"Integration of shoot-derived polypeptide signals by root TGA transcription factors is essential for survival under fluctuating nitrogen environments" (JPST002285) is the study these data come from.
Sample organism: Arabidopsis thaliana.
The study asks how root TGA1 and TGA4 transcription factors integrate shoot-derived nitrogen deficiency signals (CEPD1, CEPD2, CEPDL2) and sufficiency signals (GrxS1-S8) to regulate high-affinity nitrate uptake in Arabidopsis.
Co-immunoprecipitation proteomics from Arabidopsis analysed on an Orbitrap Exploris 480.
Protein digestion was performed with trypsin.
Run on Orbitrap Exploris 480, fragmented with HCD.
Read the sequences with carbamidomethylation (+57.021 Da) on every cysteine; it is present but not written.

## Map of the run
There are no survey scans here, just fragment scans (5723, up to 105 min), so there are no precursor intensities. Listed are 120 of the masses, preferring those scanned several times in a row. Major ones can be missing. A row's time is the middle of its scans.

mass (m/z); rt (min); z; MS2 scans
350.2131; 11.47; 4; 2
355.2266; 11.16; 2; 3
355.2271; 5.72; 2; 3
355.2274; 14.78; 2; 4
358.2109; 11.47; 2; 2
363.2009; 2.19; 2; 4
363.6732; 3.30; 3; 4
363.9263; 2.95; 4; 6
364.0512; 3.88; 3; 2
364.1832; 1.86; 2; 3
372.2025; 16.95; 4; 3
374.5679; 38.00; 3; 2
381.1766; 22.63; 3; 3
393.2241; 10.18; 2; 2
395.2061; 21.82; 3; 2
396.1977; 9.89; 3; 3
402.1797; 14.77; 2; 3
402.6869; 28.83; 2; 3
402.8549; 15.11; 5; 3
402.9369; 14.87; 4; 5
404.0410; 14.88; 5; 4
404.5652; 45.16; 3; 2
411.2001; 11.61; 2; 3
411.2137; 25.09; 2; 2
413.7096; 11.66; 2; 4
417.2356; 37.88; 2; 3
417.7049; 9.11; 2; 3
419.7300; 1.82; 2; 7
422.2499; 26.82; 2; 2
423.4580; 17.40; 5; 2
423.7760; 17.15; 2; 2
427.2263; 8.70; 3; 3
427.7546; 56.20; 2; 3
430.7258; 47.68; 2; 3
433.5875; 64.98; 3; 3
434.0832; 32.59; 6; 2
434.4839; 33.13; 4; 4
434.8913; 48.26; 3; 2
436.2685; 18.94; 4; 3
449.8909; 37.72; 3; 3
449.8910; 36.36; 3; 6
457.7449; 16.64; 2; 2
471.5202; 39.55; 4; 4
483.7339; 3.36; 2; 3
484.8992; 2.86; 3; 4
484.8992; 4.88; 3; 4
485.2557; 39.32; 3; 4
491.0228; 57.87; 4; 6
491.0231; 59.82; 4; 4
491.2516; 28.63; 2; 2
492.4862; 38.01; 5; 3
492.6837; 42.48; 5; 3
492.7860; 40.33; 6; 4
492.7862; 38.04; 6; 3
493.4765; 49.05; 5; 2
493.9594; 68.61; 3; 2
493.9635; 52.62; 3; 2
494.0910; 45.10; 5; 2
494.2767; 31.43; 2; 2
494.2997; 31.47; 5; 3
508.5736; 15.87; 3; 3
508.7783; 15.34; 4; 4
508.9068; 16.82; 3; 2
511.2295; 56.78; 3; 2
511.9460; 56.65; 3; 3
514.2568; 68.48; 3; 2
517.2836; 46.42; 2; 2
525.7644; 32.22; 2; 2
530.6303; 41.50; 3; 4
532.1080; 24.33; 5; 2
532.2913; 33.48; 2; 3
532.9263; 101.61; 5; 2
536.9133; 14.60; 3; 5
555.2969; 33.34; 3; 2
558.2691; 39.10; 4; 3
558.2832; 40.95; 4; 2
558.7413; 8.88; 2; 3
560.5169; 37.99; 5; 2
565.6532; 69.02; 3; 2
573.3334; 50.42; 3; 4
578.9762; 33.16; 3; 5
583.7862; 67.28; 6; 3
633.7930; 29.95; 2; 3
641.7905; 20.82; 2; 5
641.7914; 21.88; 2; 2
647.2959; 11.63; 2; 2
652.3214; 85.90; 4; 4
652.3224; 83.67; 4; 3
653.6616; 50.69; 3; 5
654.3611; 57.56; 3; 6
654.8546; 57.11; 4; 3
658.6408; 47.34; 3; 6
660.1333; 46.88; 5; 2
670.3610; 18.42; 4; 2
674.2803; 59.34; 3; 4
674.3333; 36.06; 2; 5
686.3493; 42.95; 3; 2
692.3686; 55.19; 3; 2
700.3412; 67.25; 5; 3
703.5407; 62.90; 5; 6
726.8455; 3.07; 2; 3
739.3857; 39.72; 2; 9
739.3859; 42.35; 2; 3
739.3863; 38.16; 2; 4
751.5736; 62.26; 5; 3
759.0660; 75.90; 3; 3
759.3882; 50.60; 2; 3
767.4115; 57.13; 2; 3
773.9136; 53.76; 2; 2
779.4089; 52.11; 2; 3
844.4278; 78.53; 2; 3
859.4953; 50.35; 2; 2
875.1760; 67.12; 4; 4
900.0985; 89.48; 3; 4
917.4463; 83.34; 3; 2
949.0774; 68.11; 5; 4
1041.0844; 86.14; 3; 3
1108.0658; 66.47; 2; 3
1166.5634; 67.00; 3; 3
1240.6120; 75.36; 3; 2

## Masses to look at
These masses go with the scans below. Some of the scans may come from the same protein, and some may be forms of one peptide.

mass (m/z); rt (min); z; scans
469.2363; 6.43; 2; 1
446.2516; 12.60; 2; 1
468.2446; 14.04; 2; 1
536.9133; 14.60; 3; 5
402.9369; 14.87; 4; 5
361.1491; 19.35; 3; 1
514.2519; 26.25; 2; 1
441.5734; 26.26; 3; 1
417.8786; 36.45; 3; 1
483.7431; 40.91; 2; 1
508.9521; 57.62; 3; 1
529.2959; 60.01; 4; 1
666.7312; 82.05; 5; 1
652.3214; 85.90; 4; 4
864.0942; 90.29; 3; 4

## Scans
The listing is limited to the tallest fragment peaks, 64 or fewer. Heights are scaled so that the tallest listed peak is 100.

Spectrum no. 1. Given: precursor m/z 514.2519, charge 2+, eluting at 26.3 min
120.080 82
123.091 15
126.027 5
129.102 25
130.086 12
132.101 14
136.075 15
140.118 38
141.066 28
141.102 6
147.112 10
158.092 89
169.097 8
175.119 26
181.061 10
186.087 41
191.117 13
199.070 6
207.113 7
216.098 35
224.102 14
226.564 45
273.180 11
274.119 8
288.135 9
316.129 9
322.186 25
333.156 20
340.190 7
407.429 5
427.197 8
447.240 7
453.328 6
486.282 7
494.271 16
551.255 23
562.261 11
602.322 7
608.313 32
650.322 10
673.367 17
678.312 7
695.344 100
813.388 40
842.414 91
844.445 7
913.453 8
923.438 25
Annotation:
| m/z | ion |
|---|---|
| 175.119 | y_1 +R |
| 494.271 | y_4 +GYV |
| 608.313 | y_5 +N |
| 695.344 | y_6 +S |
| 842.414 | y_7 +F |
| 913.453 | y_8 +A |
| 186.087 | b_2 +NA |
| 333.156 | b_3 +F |
| 316.129 | b_3-NH3 |
| 158.092 | a_2 |
| 120.080 | F immonium |
| 136.075 | Y immonium |
Interpretation: NAFSNGYVR
Confidence: 99%
From: Serine/arginine-rich-splicing factor SR34 (SR34, O22315)

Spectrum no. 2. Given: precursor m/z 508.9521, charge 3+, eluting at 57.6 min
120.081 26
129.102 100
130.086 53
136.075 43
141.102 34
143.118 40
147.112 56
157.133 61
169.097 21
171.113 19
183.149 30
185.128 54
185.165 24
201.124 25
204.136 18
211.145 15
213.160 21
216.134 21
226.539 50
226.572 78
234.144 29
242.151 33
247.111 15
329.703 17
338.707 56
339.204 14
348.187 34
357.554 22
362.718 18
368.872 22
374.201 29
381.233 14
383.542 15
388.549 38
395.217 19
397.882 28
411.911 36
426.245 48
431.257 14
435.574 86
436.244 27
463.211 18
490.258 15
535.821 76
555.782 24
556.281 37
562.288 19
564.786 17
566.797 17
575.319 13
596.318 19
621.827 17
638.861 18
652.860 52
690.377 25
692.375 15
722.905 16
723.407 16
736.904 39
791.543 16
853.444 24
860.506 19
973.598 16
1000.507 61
Annotation:
| m/z | ion |
|---|---|
| 147.112 | y_1 +K |
| 204.136 | y_2 +G |
| 348.187 | y_4 +GS |
| 463.211 | y_5 +D |
| 562.288 | y_6 +V |
| 690.377 | y_7 +K |
| 853.444 | y_8 +Y |
| 1000.507 | y_9 +F |
| 564.786 | y_10++ +Q |
| 185.128 | b_2 +LA |
| 129.102 | y_1-H2O |
| 130.086 | y_1-NH3 |
| 555.782 | y_10-H2O++ |
| 556.281 | y_10-NH3++ |
| 157.133 | a_2 |
| 120.081 | F immonium |
| 136.075 | Y immonium |
Interpretation: LAVLQFYKVDGSGK
Confidence: 99%
From: Ubiquitin-ribosomal protein eS31y fusion protein (RPS27AB, P59232) (or a close relative)

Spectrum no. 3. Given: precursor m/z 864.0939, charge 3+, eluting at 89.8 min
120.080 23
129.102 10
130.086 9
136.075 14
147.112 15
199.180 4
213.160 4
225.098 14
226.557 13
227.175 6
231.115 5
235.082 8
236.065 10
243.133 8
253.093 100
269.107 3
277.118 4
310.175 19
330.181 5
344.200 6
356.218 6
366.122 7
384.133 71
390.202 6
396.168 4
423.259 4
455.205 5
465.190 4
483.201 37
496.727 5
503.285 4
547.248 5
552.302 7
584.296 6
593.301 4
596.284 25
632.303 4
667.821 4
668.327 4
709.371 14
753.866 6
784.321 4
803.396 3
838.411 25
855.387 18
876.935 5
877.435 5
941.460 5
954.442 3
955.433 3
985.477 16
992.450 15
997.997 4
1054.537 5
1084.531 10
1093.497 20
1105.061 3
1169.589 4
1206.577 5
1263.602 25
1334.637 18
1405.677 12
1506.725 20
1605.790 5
Annotation:
| m/z | ion |
|---|---|
| 147.112 | y_1 +K |
| 310.175 | y_2 +Y |
| 423.259 | y_3 +L |
| 552.302 | y_4 +E |
| 855.387 | y_7 +GMD |
| 992.450 | y_8 +H |
| 496.727 | y_8++ |
| 1093.497 | y_9 +T |
| 547.248 | y_9++ |
| 1206.577 | y_10 +I |
| 1263.602 | y_11 +G |
| 632.303 | y_11++ |
| 1334.637 | y_12 +A |
| 667.821 | y_12++ |
| 1405.677 | y_13 +A |
| 1506.725 | y_14 +T |
| 753.866 | y_14++ |
| 1605.790 | y_15 +V |
| 803.396 | y_15++ |
| 876.935 | y_16++ +F |
| 941.460 | y_17++ +E |
| 997.997 | y_18++ +L |
| 1054.537 | y_19++ +L |
| 1169.589 | y_21++ +MV |
| 253.093 | b_2 +DH |
| 384.133 | b_3 +M |
| 483.201 | b_4 +V |
| 596.284 | b_5 +L |
| 709.371 | b_6 +L |
| 838.411 | b_7 +E |
| 985.477 | b_8 +F |
| 593.301 | b_10++ +VT |
| 129.102 | y_1-H2O |
| 130.086 | y_1-NH3 |
| 235.082 | b_2-H2O |
| 366.122 | b_3-H2O |
| 465.190 | b_4-H2O |
| 584.296 | b_10-H2O++ |
| 225.098 | a_2 |
| 455.205 | a_4 |
| 199.180 | LL-CO internal |
| 213.160 | VL internal |
| 227.175 | LL internal |
| 231.115 | MV internal |
| 243.133 | LE internal |
| 269.107 | HM internal |
| 277.118 | EF internal |
| 344.200 | MVL internal |
| 356.218 | LLE internal |
| 390.202 | LEF internal |
| 503.285 | LLEF internal |
| 120.080 | F immonium |
| 136.075 | Y immonium |
| 668.327 | y_12++ M+1 |
| 877.435 | y_16++ M+1 |
Interpretation: DHMVLLEFVTAAGITHGMDELYK
Confidence: 99%
From: Green fluorescent protein (GFP, P42212, Aequorea victoria)

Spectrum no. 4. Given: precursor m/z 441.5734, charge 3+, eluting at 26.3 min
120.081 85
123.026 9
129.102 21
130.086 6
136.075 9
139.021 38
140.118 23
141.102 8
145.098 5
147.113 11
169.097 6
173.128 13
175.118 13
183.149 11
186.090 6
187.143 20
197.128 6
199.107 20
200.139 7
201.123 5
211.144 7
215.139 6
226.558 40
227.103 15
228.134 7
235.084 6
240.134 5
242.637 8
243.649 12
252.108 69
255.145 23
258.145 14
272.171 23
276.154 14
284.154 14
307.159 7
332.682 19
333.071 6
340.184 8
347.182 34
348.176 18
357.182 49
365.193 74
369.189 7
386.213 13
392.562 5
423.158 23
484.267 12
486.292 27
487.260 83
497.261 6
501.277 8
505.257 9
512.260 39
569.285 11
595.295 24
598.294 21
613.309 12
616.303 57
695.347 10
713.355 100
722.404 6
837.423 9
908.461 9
Annotation:
| m/z | ion |
|---|---|
| 175.118 | y_1 +R |
| 722.404 | y_6 |
| 837.423 | y_7 +D |
| 908.461 | y_8 +A |
| 505.257 | y_9++ +T |
| 215.139 | b_2 +IT |
| 486.292 | b_5 +VTA |
| 197.128 | b_2-H2O |
| 187.143 | a_2 |
| 120.081 | F immonium |
Interpretation: ITVTADGQFSKR
Confidence: 90%
From: Large ribosomal subunit protein eL22z (RPL22B, Q9M9W1) (or a close relative)

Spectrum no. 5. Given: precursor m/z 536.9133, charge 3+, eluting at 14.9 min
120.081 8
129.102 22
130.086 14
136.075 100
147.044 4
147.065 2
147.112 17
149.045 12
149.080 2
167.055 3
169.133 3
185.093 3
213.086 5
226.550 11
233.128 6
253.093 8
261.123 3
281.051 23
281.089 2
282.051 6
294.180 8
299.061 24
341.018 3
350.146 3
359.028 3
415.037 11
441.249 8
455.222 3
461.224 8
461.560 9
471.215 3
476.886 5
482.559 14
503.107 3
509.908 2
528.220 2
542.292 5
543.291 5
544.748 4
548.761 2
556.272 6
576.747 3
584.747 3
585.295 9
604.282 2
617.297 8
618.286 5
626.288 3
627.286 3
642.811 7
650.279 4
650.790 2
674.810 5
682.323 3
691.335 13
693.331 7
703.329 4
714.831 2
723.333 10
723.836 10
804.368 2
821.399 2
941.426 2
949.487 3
Annotation:
| m/z | ion |
|---|---|
| 147.112 | y_1 +K |
| 294.180 | y_2 +F |
| 441.249 | y_3 +F |
| 556.272 | y_4 +D |
| 693.331 | y_5 +H |
| 821.399 | y_6 +Q |
| 949.487 | y_7 +K |
| 548.761 | y_8++ +M(ox) |
| 617.297 | y_9++ +H |
| 674.810 | y_10++ +D |
| 723.333 | y_11++ +P |
| 482.559 | y_11+++ |
| 261.123 | b_2 +YP |
| 584.747 | b_9++ |
| 129.102 | y_1-H2O |
| 130.086 | y_1-NH3 |
| 804.368 | y_6-NH3 |
| 585.295 | y_9-CH4SO++ |
| 642.811 | y_10-CH4SO++ |
| 691.335 | y_11-CH4SO++ |
| 714.831 | y_11-NH3++ |
| 233.128 | a_2 |
| 185.093 | PD-CO internal |
| 213.086 | PD internal |
| 253.093 | DH internal |
| 350.146 | PDH internal |
| 528.220 | DHM(ox)K internal |
| 120.081 | F immonium |
| 136.075 | Y immonium |
| 723.836 | y_11++ M+1 |
Interpretation: YPDHM(ox)KQHDFFK
Confidence: 99%
From: Green fluorescent protein (GFP, P42212, Aequorea victoria)

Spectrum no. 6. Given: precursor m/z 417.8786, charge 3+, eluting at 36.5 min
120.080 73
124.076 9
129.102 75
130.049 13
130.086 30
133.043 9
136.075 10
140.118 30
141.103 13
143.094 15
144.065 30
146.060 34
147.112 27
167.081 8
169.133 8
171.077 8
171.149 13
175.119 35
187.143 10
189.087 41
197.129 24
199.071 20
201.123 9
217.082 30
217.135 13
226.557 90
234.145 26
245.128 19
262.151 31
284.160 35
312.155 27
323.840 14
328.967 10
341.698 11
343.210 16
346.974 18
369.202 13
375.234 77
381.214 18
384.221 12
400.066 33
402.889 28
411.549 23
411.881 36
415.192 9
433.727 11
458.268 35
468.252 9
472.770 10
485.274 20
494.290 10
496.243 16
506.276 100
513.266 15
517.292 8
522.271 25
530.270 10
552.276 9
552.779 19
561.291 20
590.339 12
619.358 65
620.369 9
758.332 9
Annotation:
| m/z | ion |
|---|---|
| 147.112 | y_1 +K |
| 234.145 | y_2 +S |
| 381.214 | y_3 +F |
| 494.290 | y_4 +L |
| 415.192 | b_3 +ERE |
| 758.332 | b_6 +VED |
| 129.102 | y_1-H2O |
| 130.086 | y_1-NH3 |
| 552.779 | y_9-H2O++ |
| 496.243 | b_4-H2O |
| 411.881 | precursor-H2O+++ |
| 120.080 | F immonium |
Interpretation: EREVEDLFSK
Confidence: 98%
From: Serine/arginine-rich-splicing factor SR34 (SR34, O22315) (or a close relative)

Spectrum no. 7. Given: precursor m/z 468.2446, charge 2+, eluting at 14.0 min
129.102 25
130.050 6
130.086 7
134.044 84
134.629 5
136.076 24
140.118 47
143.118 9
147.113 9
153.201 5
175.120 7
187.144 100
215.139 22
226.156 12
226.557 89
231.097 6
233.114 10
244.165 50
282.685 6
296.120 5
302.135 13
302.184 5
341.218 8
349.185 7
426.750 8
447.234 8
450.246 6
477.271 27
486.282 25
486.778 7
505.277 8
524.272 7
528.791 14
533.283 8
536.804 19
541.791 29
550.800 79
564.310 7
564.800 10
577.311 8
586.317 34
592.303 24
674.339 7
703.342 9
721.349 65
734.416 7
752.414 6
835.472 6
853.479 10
Annotation:
| m/z | ion |
|---|---|
| 175.120 | y_1 +R |
| 349.185 | y_3 +SS |
| 592.303 | y_5 +KD |
| 721.349 | y_6 +E |
| 215.139 | b_2 +LT |
| 674.339 | b_6 |
| 703.342 | y_6-H2O |
| 187.144 | a_2 |
Interpretation: LTEKDSSR
Confidence: 98%
From: hypothetical protein (AN1_LOCUS7394, A0A654ERL1)

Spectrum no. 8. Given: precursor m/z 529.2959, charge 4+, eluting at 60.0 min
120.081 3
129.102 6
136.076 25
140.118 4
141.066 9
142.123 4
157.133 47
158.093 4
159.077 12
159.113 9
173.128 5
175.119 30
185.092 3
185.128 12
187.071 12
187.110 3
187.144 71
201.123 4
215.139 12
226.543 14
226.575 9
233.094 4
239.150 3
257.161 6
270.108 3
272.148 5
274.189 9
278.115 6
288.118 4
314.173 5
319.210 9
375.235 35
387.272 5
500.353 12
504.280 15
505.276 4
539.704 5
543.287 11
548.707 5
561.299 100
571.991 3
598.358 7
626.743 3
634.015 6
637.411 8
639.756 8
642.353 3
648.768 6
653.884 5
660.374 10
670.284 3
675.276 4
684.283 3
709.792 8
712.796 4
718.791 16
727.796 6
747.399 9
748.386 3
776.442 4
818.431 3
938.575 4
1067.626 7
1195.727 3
Annotation:
| m/z | ion |
|---|---|
| 175.119 | y_1 +R |
| 387.272 | y_3 +VL |
| 500.353 | y_4 +L |
| 637.411 | y_5 +H |
| 319.210 | y_5++ |
| 938.575 | y_8 +STL |
| 1067.626 | y_9 +E |
| 1195.727 | y_10 +K |
| 598.358 | y_10++ |
| 571.991 | y_14+++ |
| 634.015 | y_16+++ +AD |
| 215.139 | b_2 +TL |
| 158.093 | y_1-NH3 |
| 653.884 | y_11-NH3++ |
| 187.144 | a_2 |
| 136.076 | Y immonium |
Interpretation: TLADYNIQKESTLHLVLR
Confidence: 98%
From: Ubiquitin-ribosomal protein eS31y fusion protein (RPS27AB, P59232) (or a close relative)

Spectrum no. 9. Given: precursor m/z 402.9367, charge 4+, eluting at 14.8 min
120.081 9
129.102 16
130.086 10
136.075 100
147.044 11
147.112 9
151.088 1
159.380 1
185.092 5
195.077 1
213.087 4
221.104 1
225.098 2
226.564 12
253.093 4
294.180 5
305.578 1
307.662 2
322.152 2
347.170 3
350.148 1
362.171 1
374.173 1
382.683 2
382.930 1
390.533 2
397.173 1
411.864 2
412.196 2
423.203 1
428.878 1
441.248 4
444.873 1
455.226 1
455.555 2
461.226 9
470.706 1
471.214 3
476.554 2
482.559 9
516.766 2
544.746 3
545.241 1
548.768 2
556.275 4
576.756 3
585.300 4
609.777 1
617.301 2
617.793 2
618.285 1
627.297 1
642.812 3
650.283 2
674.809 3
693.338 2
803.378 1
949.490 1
Same neutral mass as scan 5, in a different charge state and at about the same time. The peaks in common include that scan's y_3, y_4, y_5, y_7, y_8++, y_9++, y_10++ and y_11+++.
Annotation:
| m/z | ion |
|---|---|
| 147.112 | y_1 +K |
| 294.180 | y_2 +F |
| 441.248 | y_3 +F |
| 556.275 | y_4 +D |
| 693.338 | y_5 +H |
| 347.170 | y_5++ |
| 949.490 | y_7 +KQ |
| 548.768 | y_8++ +M(ox) |
| 617.301 | y_9++ +H |
| 411.864 | y_9+++ |
| 674.809 | y_10++ +D |
| 482.559 | y_11+++ +P |
| 362.171 | y_11++++ |
| 129.102 | y_1-H2O |
| 130.086 | y_1-NH3 |
| 803.378 | y_6-H2O |
| 516.766 | y_8-CH4SO++ |
| 642.812 | y_10-CH4SO++ |
| 185.092 | PD-CO internal |
| 213.087 | PD internal |
| 225.098 | DH-CO internal |
| 253.093 | DH internal |
| 350.148 | PDH internal |
| 120.081 | F immonium |
| 136.075 | Y immonium |
| 412.196 | y_9+++ M+1 |
Interpretation: YPDHM(ox)KQHDFFK
Confidence: 99%
From: Green fluorescent protein (GFP, P42212, Aequorea victoria)

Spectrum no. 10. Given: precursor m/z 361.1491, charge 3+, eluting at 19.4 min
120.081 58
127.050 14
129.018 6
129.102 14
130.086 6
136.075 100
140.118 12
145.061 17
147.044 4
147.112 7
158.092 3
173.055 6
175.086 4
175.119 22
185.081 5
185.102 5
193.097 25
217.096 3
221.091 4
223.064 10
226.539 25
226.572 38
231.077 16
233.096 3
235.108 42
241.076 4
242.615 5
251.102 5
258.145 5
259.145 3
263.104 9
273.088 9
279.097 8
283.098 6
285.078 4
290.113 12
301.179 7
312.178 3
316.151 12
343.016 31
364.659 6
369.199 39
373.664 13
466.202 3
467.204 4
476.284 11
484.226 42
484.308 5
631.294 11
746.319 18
Annotation:
| m/z | ion |
|---|---|
| 175.119 | y_1 +R |
| 312.178 | y_2 +H |
| 369.199 | y_3 +G |
| 185.102 | y_3++ |
| 484.226 | y_4 +D |
| 242.615 | y_4++ |
| 631.294 | y_5 +F |
| 316.151 | y_5++ |
| 746.319 | y_6 +D |
| 373.664 | y_6++ |
| 173.055 | b_2 +DG |
| 158.092 | y_1-NH3 |
| 467.204 | y_4-NH3 |
| 364.659 | y_6-H2O++ |
| 145.061 | a_2 |
| 193.097 | GY-CO internal |
| 221.091 | GY internal |
| 235.108 | DF-CO internal |
| 251.102 | YD-CO internal |
| 263.104 | DF internal |
| 279.097 | YD internal |
| 120.081 | F immonium |
| 136.075 | Y immonium |
Interpretation: DGYDFDGHR
Confidence: 99%
From: Serine/arginine-rich-splicing factor SR34 (SR34, O22315)

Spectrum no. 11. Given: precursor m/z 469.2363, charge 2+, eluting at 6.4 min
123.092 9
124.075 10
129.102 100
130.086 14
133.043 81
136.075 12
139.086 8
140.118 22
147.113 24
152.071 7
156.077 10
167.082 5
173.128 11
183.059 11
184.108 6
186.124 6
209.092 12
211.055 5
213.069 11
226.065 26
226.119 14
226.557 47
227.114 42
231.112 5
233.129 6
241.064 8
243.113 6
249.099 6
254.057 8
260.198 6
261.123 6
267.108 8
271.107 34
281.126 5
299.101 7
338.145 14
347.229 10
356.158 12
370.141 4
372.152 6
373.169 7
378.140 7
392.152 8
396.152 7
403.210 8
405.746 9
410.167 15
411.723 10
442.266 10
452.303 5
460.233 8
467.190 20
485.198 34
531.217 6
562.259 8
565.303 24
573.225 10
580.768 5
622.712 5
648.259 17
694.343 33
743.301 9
Annotation:
| m/z | ion |
|---|---|
| 147.113 | y_1 +K |
| 260.198 | y_2 +L |
| 347.229 | y_3 +S |
| 565.303 | y_5 +SM |
| 694.343 | y_6 +E |
| 411.723 | y_7++ +K |
| 373.169 | b_3 +DKE |
| 129.102 | y_1-H2O |
| 130.086 | y_1-NH3 |
| 403.210 | y_7-NH3++ |
| 226.119 | b_2-H2O |
| 573.225 | b_5-H2O |
| 460.233 | precursor-H2O++ |
Interpretation: DKESMSLK
Confidence: 99%
From: Plant UBX domain-containing protein 10 (PUX10, Q9M0N1)

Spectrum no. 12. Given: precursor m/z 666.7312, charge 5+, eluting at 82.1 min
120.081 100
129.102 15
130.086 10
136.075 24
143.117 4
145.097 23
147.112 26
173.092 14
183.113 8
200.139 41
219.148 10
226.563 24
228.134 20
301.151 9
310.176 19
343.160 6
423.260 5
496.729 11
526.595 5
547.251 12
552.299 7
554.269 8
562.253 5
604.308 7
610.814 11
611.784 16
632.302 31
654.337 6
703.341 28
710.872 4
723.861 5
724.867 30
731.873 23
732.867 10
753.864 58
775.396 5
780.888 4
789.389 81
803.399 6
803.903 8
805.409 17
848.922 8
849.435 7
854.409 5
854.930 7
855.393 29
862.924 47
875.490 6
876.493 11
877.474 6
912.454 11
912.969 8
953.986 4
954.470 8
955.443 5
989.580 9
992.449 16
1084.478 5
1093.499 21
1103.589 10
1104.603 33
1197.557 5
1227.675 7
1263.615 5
Relative to scan 3, the neutral mass is about 739.36 Da heavier. Recurring here: scan 3's y_2, y_3, y_4, y_9, y_9++, y_11++, y_14++ and y_15++. Shifted by that mass: that scan's b_2 to 992.449 (b_8 here).
Annotation:
| m/z | ion |
|---|---|
| 147.112 | y_1 +K |
| 310.176 | y_2 +Y |
| 423.260 | y_3 +L |
| 552.299 | y_4 +E |
| 1093.499 | y_9 |
| 547.251 | y_9++ |
| 632.302 | y_11++ +GI |
| 703.341 | y_13++ +AA |
| 753.864 | y_14++ +T |
| 803.399 | y_15++ +V |
| 855.393 | b_7 |
| 992.449 | b_8 +H |
| 496.729 | b_8++ |
| 562.253 | b_9++ +M |
| 611.784 | b_10++ +V |
| 724.867 | b_12++ +LL |
| 789.389 | b_13++ +E |
| 526.595 | b_13+++ |
| 862.924 | b_14++ +F |
| 912.454 | b_15++ +V |
| 129.102 | y_1-H2O |
| 130.086 | y_1-NH3 |
| 854.409 | b_14-NH3++ |
| 954.470 | b_16-NH3++ |
| 145.097 | TA-CO internal |
| 173.092 | TA internal |
| 301.151 | TAAG internal |
| 120.081 | F immonium |
| 136.075 | Y immonium |
| 803.903 | y_15++ M+1 |
Interpretation: DPNEKRDHMVLLEFVTAAGITHGMDELYK
Confidence: 99%
From: Green fluorescent protein (GFP, P42212, Aequorea victoria)

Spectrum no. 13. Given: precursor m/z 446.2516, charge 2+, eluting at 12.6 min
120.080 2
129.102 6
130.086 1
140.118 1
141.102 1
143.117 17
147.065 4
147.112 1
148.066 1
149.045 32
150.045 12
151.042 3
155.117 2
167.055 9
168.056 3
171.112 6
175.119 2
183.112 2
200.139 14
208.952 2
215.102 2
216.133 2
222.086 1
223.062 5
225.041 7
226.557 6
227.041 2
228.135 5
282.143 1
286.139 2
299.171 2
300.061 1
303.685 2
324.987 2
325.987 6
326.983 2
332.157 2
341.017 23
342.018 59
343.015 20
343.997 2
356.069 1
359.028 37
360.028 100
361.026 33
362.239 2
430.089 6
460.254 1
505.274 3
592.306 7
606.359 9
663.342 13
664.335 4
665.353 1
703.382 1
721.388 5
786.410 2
Annotation:
| m/z | ion |
|---|---|
| 147.112 | y_1 +K |
| 362.239 | y_3 +SK |
| 606.359 | y_5 +PF |
| 303.685 | y_5++ |
| 721.388 | y_6 +D |
| 171.112 | b_2 +AV |
| 286.139 | b_3 +D |
| 129.102 | y_1-H2O |
| 130.086 | y_1-NH3 |
| 703.382 | y_6-H2O |
| 143.117 | a_2 |
| 120.080 | F immonium |
Interpretation: AVDPFSKK
Confidence: 90%
From: Small ribosomal subunit protein eS1y (RPS3AB, Q42262) (or a close relative)

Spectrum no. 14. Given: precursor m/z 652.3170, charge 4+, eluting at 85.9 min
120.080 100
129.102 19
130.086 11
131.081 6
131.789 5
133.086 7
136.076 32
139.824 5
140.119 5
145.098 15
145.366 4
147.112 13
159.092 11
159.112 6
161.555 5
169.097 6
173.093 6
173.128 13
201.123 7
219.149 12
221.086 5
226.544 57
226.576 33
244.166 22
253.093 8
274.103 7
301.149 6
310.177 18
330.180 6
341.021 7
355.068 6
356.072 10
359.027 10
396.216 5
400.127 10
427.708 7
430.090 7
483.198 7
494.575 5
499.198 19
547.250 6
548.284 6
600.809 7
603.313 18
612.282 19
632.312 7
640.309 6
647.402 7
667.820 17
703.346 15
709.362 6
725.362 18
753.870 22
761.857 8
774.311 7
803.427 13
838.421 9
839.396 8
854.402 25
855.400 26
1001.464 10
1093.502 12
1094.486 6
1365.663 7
Compared with scan 3, this peptide measures about 15.98 Da heavier. The peaks in common include that scan's y_1, y_2, y_7, y_9, y_9++, y_11++, y_12++ and y_14++. Shifted by that mass: that scan's b_6 to 725.362, b_7 to 854.402, b_8 to 1001.464.
Annotation:
| m/z | ion |
|---|---|
| 147.112 | y_1 +K |
| 310.177 | y_2 +Y |
| 855.400 | y_7 |
| 1093.502 | y_9 +TH |
| 547.250 | y_9++ |
| 632.312 | y_11++ +GI |
| 667.820 | y_12++ +A |
| 703.346 | y_13++ +A |
| 753.870 | y_14++ +T |
| 253.093 | b_2 +DH |
| 400.127 | b_3 +M(ox) |
| 499.198 | b_4 +V |
| 612.282 | b_5 +L |
| 725.362 | b_6 +L |
| 854.402 | b_7 +E |
| 427.708 | b_7++ |
| 1001.464 | b_8 +F |
| 129.102 | y_1-H2O |
| 130.086 | y_1-NH3 |
| 548.284 | b_5-CH4SO |
| 145.098 | TA-CO internal |
| 173.093 | TA internal |
| 173.128 | VT-CO internal |
| 201.123 | VT internal |
| 301.149 | TAAG internal |
| 120.080 | F immonium |
| 136.076 | Y immonium |
Interpretation: DHM(ox)VLLEFVTAAGITHGMDELYK
Confidence: 90%
From: Green fluorescent protein (GFP, P42212, Aequorea victoria)

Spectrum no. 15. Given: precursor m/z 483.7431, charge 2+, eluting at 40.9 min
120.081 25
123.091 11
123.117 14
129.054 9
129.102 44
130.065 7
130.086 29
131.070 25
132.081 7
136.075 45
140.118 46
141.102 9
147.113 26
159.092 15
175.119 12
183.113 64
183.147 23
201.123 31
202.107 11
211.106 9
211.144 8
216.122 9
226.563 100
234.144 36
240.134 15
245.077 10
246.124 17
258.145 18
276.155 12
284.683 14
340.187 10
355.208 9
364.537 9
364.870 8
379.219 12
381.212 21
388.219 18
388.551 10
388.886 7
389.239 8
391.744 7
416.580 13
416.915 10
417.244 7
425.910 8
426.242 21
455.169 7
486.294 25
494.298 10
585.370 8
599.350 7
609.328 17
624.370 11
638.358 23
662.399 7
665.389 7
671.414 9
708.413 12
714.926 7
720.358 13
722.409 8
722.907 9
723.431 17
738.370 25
Against scan 6, this peptide measures about 285.14 Da lighter. Shared peaks include scan 6's y_1, y_2, y_3 and y_4.
Annotation:
| m/z | ion |
|---|---|
| 147.113 | y_1 +K |
| 234.144 | y_2 +S |
| 381.212 | y_3 +F |
| 494.298 | y_4 +L |
| 609.328 | y_5 +D |
| 738.370 | y_6 +E |
| 129.102 | y_1-H2O |
| 130.086 | y_1-NH3 |
| 720.358 | y_6-H2O |
| 211.106 | b_2-H2O |
| 455.169 | b_4-H2O |
| 201.123 | a_2 |
| 120.081 | F immonium |
Interpretation: EVEDLFSK
Confidence: 99%
From: Serine/arginine-rich-splicing factor SR34 (SR34, O22315) (or a close relative)

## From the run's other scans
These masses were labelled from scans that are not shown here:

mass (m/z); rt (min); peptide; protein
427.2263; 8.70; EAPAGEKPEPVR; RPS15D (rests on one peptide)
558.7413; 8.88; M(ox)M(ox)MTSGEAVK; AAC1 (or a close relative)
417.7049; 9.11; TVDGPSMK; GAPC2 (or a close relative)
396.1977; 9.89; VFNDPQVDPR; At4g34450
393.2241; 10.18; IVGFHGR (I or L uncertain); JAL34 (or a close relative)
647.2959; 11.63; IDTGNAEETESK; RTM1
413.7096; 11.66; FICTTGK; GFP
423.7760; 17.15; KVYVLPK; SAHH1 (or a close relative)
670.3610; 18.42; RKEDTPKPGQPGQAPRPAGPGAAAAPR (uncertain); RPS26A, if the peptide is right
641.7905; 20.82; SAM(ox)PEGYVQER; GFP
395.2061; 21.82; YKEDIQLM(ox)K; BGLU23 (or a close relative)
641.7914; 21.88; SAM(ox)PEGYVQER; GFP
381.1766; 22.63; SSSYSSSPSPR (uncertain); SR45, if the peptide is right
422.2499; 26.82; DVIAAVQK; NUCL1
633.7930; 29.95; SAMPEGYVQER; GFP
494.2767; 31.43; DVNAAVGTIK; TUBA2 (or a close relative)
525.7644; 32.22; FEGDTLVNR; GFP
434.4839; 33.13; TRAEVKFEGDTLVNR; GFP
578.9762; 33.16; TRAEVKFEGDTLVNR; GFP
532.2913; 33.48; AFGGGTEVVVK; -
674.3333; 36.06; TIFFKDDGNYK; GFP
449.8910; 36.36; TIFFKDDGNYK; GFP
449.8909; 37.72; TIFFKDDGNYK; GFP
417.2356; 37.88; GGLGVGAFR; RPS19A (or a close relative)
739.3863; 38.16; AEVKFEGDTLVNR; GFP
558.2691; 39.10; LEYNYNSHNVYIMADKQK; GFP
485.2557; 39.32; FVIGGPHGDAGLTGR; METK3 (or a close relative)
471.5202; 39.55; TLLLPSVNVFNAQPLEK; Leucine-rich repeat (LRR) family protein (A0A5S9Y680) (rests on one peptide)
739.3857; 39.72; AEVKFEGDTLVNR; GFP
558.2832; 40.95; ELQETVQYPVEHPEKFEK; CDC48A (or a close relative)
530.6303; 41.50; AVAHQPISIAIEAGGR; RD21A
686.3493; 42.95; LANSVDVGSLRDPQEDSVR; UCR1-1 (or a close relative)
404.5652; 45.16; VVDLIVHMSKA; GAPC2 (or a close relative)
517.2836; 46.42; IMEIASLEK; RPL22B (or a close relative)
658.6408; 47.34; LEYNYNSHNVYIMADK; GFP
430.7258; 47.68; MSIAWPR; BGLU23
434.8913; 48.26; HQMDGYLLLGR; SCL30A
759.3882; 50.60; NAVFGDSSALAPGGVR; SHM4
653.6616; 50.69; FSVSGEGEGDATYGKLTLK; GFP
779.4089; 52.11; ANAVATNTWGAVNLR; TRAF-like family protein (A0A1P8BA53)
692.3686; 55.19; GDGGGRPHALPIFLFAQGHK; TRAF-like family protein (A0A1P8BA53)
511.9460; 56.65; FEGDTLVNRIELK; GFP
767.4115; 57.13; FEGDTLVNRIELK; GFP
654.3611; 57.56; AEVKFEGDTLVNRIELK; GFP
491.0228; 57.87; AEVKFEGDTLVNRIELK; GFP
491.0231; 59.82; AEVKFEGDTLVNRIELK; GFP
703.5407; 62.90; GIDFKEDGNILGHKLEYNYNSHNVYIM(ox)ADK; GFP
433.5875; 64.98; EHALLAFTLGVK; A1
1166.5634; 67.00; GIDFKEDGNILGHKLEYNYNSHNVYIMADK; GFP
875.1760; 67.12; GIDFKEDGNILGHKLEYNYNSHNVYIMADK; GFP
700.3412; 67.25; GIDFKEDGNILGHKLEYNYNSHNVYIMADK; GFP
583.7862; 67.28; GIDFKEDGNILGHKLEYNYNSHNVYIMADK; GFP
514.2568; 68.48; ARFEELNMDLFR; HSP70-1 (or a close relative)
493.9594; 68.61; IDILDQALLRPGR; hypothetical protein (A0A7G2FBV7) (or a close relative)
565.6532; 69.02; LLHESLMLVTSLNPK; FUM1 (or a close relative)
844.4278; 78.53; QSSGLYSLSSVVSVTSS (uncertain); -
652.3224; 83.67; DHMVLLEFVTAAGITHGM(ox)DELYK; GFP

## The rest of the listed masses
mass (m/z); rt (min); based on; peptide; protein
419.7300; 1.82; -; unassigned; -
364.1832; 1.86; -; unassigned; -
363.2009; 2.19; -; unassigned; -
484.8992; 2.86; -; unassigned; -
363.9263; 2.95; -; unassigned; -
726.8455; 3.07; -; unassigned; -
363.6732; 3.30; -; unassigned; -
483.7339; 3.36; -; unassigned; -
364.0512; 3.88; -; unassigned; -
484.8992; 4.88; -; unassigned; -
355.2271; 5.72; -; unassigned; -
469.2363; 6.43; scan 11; DKESMSLK; PUX10
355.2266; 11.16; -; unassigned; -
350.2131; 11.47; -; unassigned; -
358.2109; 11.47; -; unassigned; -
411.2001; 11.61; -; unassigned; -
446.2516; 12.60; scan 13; AVDPFSKK; RPS3AB (or a close relative)
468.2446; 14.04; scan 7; LTEKDSSR; hypothetical protein (A0A654ERL1)
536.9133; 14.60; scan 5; YPDHM(ox)KQHDFFK; GFP
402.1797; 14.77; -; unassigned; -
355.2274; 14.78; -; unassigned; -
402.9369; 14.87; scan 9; YPDHM(ox)KQHDFFK; GFP
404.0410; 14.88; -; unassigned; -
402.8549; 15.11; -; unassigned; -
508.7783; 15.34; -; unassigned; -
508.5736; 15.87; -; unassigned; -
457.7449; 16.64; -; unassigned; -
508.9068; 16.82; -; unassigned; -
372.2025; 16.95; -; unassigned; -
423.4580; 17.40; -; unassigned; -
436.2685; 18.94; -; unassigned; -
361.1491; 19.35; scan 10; DGYDFDGHR; SR34
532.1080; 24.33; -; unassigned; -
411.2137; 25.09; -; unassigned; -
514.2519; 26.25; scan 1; NAFSNGYVR; SR34
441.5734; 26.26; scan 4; ITVTADGQFSKR; RPL22B (or a close relative)
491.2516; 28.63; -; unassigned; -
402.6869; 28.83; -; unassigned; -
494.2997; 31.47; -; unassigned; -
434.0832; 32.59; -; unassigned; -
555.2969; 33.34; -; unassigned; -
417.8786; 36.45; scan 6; EREVEDLFSK; SR34 (or a close relative)
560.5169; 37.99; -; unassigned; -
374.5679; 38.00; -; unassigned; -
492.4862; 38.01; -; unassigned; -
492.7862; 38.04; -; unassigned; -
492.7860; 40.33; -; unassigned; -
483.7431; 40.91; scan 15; EVEDLFSK; SR34 (or a close relative)
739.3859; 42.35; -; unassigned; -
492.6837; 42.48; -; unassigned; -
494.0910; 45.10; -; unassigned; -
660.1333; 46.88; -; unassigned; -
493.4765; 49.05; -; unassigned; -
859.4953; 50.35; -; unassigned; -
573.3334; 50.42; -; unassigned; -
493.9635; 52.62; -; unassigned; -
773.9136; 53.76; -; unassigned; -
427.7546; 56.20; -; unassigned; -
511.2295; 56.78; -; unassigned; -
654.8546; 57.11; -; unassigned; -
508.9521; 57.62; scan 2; LAVLQFYKVDGSGK; RPS27AB (or a close relative)
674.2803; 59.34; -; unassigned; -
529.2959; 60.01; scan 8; TLADYNIQKESTLHLVLR; RPS27AB (or a close relative)
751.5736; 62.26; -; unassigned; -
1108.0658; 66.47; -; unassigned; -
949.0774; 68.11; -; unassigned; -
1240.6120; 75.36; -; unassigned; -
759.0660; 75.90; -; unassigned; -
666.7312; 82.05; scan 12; DPNEKRDHMVLLEFVTAAGITHGMDELYK; GFP
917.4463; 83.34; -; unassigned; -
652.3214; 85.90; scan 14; DHM(ox)VLLEFVTAAGITHGMDELYK; GFP
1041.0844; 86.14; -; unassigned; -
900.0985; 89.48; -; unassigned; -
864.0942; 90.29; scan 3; DHMVLLEFVTAAGITHGMDELYK; GFP
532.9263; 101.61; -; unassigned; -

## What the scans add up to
- Scans 1, 6, 10 and 15: 4 peptides of Serine/arginine-rich-splicing factor SR34 (SR34, O22315). These scans cover residues 20-29, 66-74 and 183-191 of its 303 residues. 2 of the peptides could also come from a close relative.
- Scans 2 and 8: 2 peptides of Ubiquitin-ribosomal protein eS31y fusion protein (RPS27AB, P59232). These scans cover residues 55-72 and 100-113 of its 157 residues. Each could also come from a close relative.
- Scans 3, 5, 9, 12 and 14: 3 peptides of Green fluorescent protein (GFP, P42212, Aequorea victoria). These scans cover residues 74-85 and 210-238 of its 238 residues.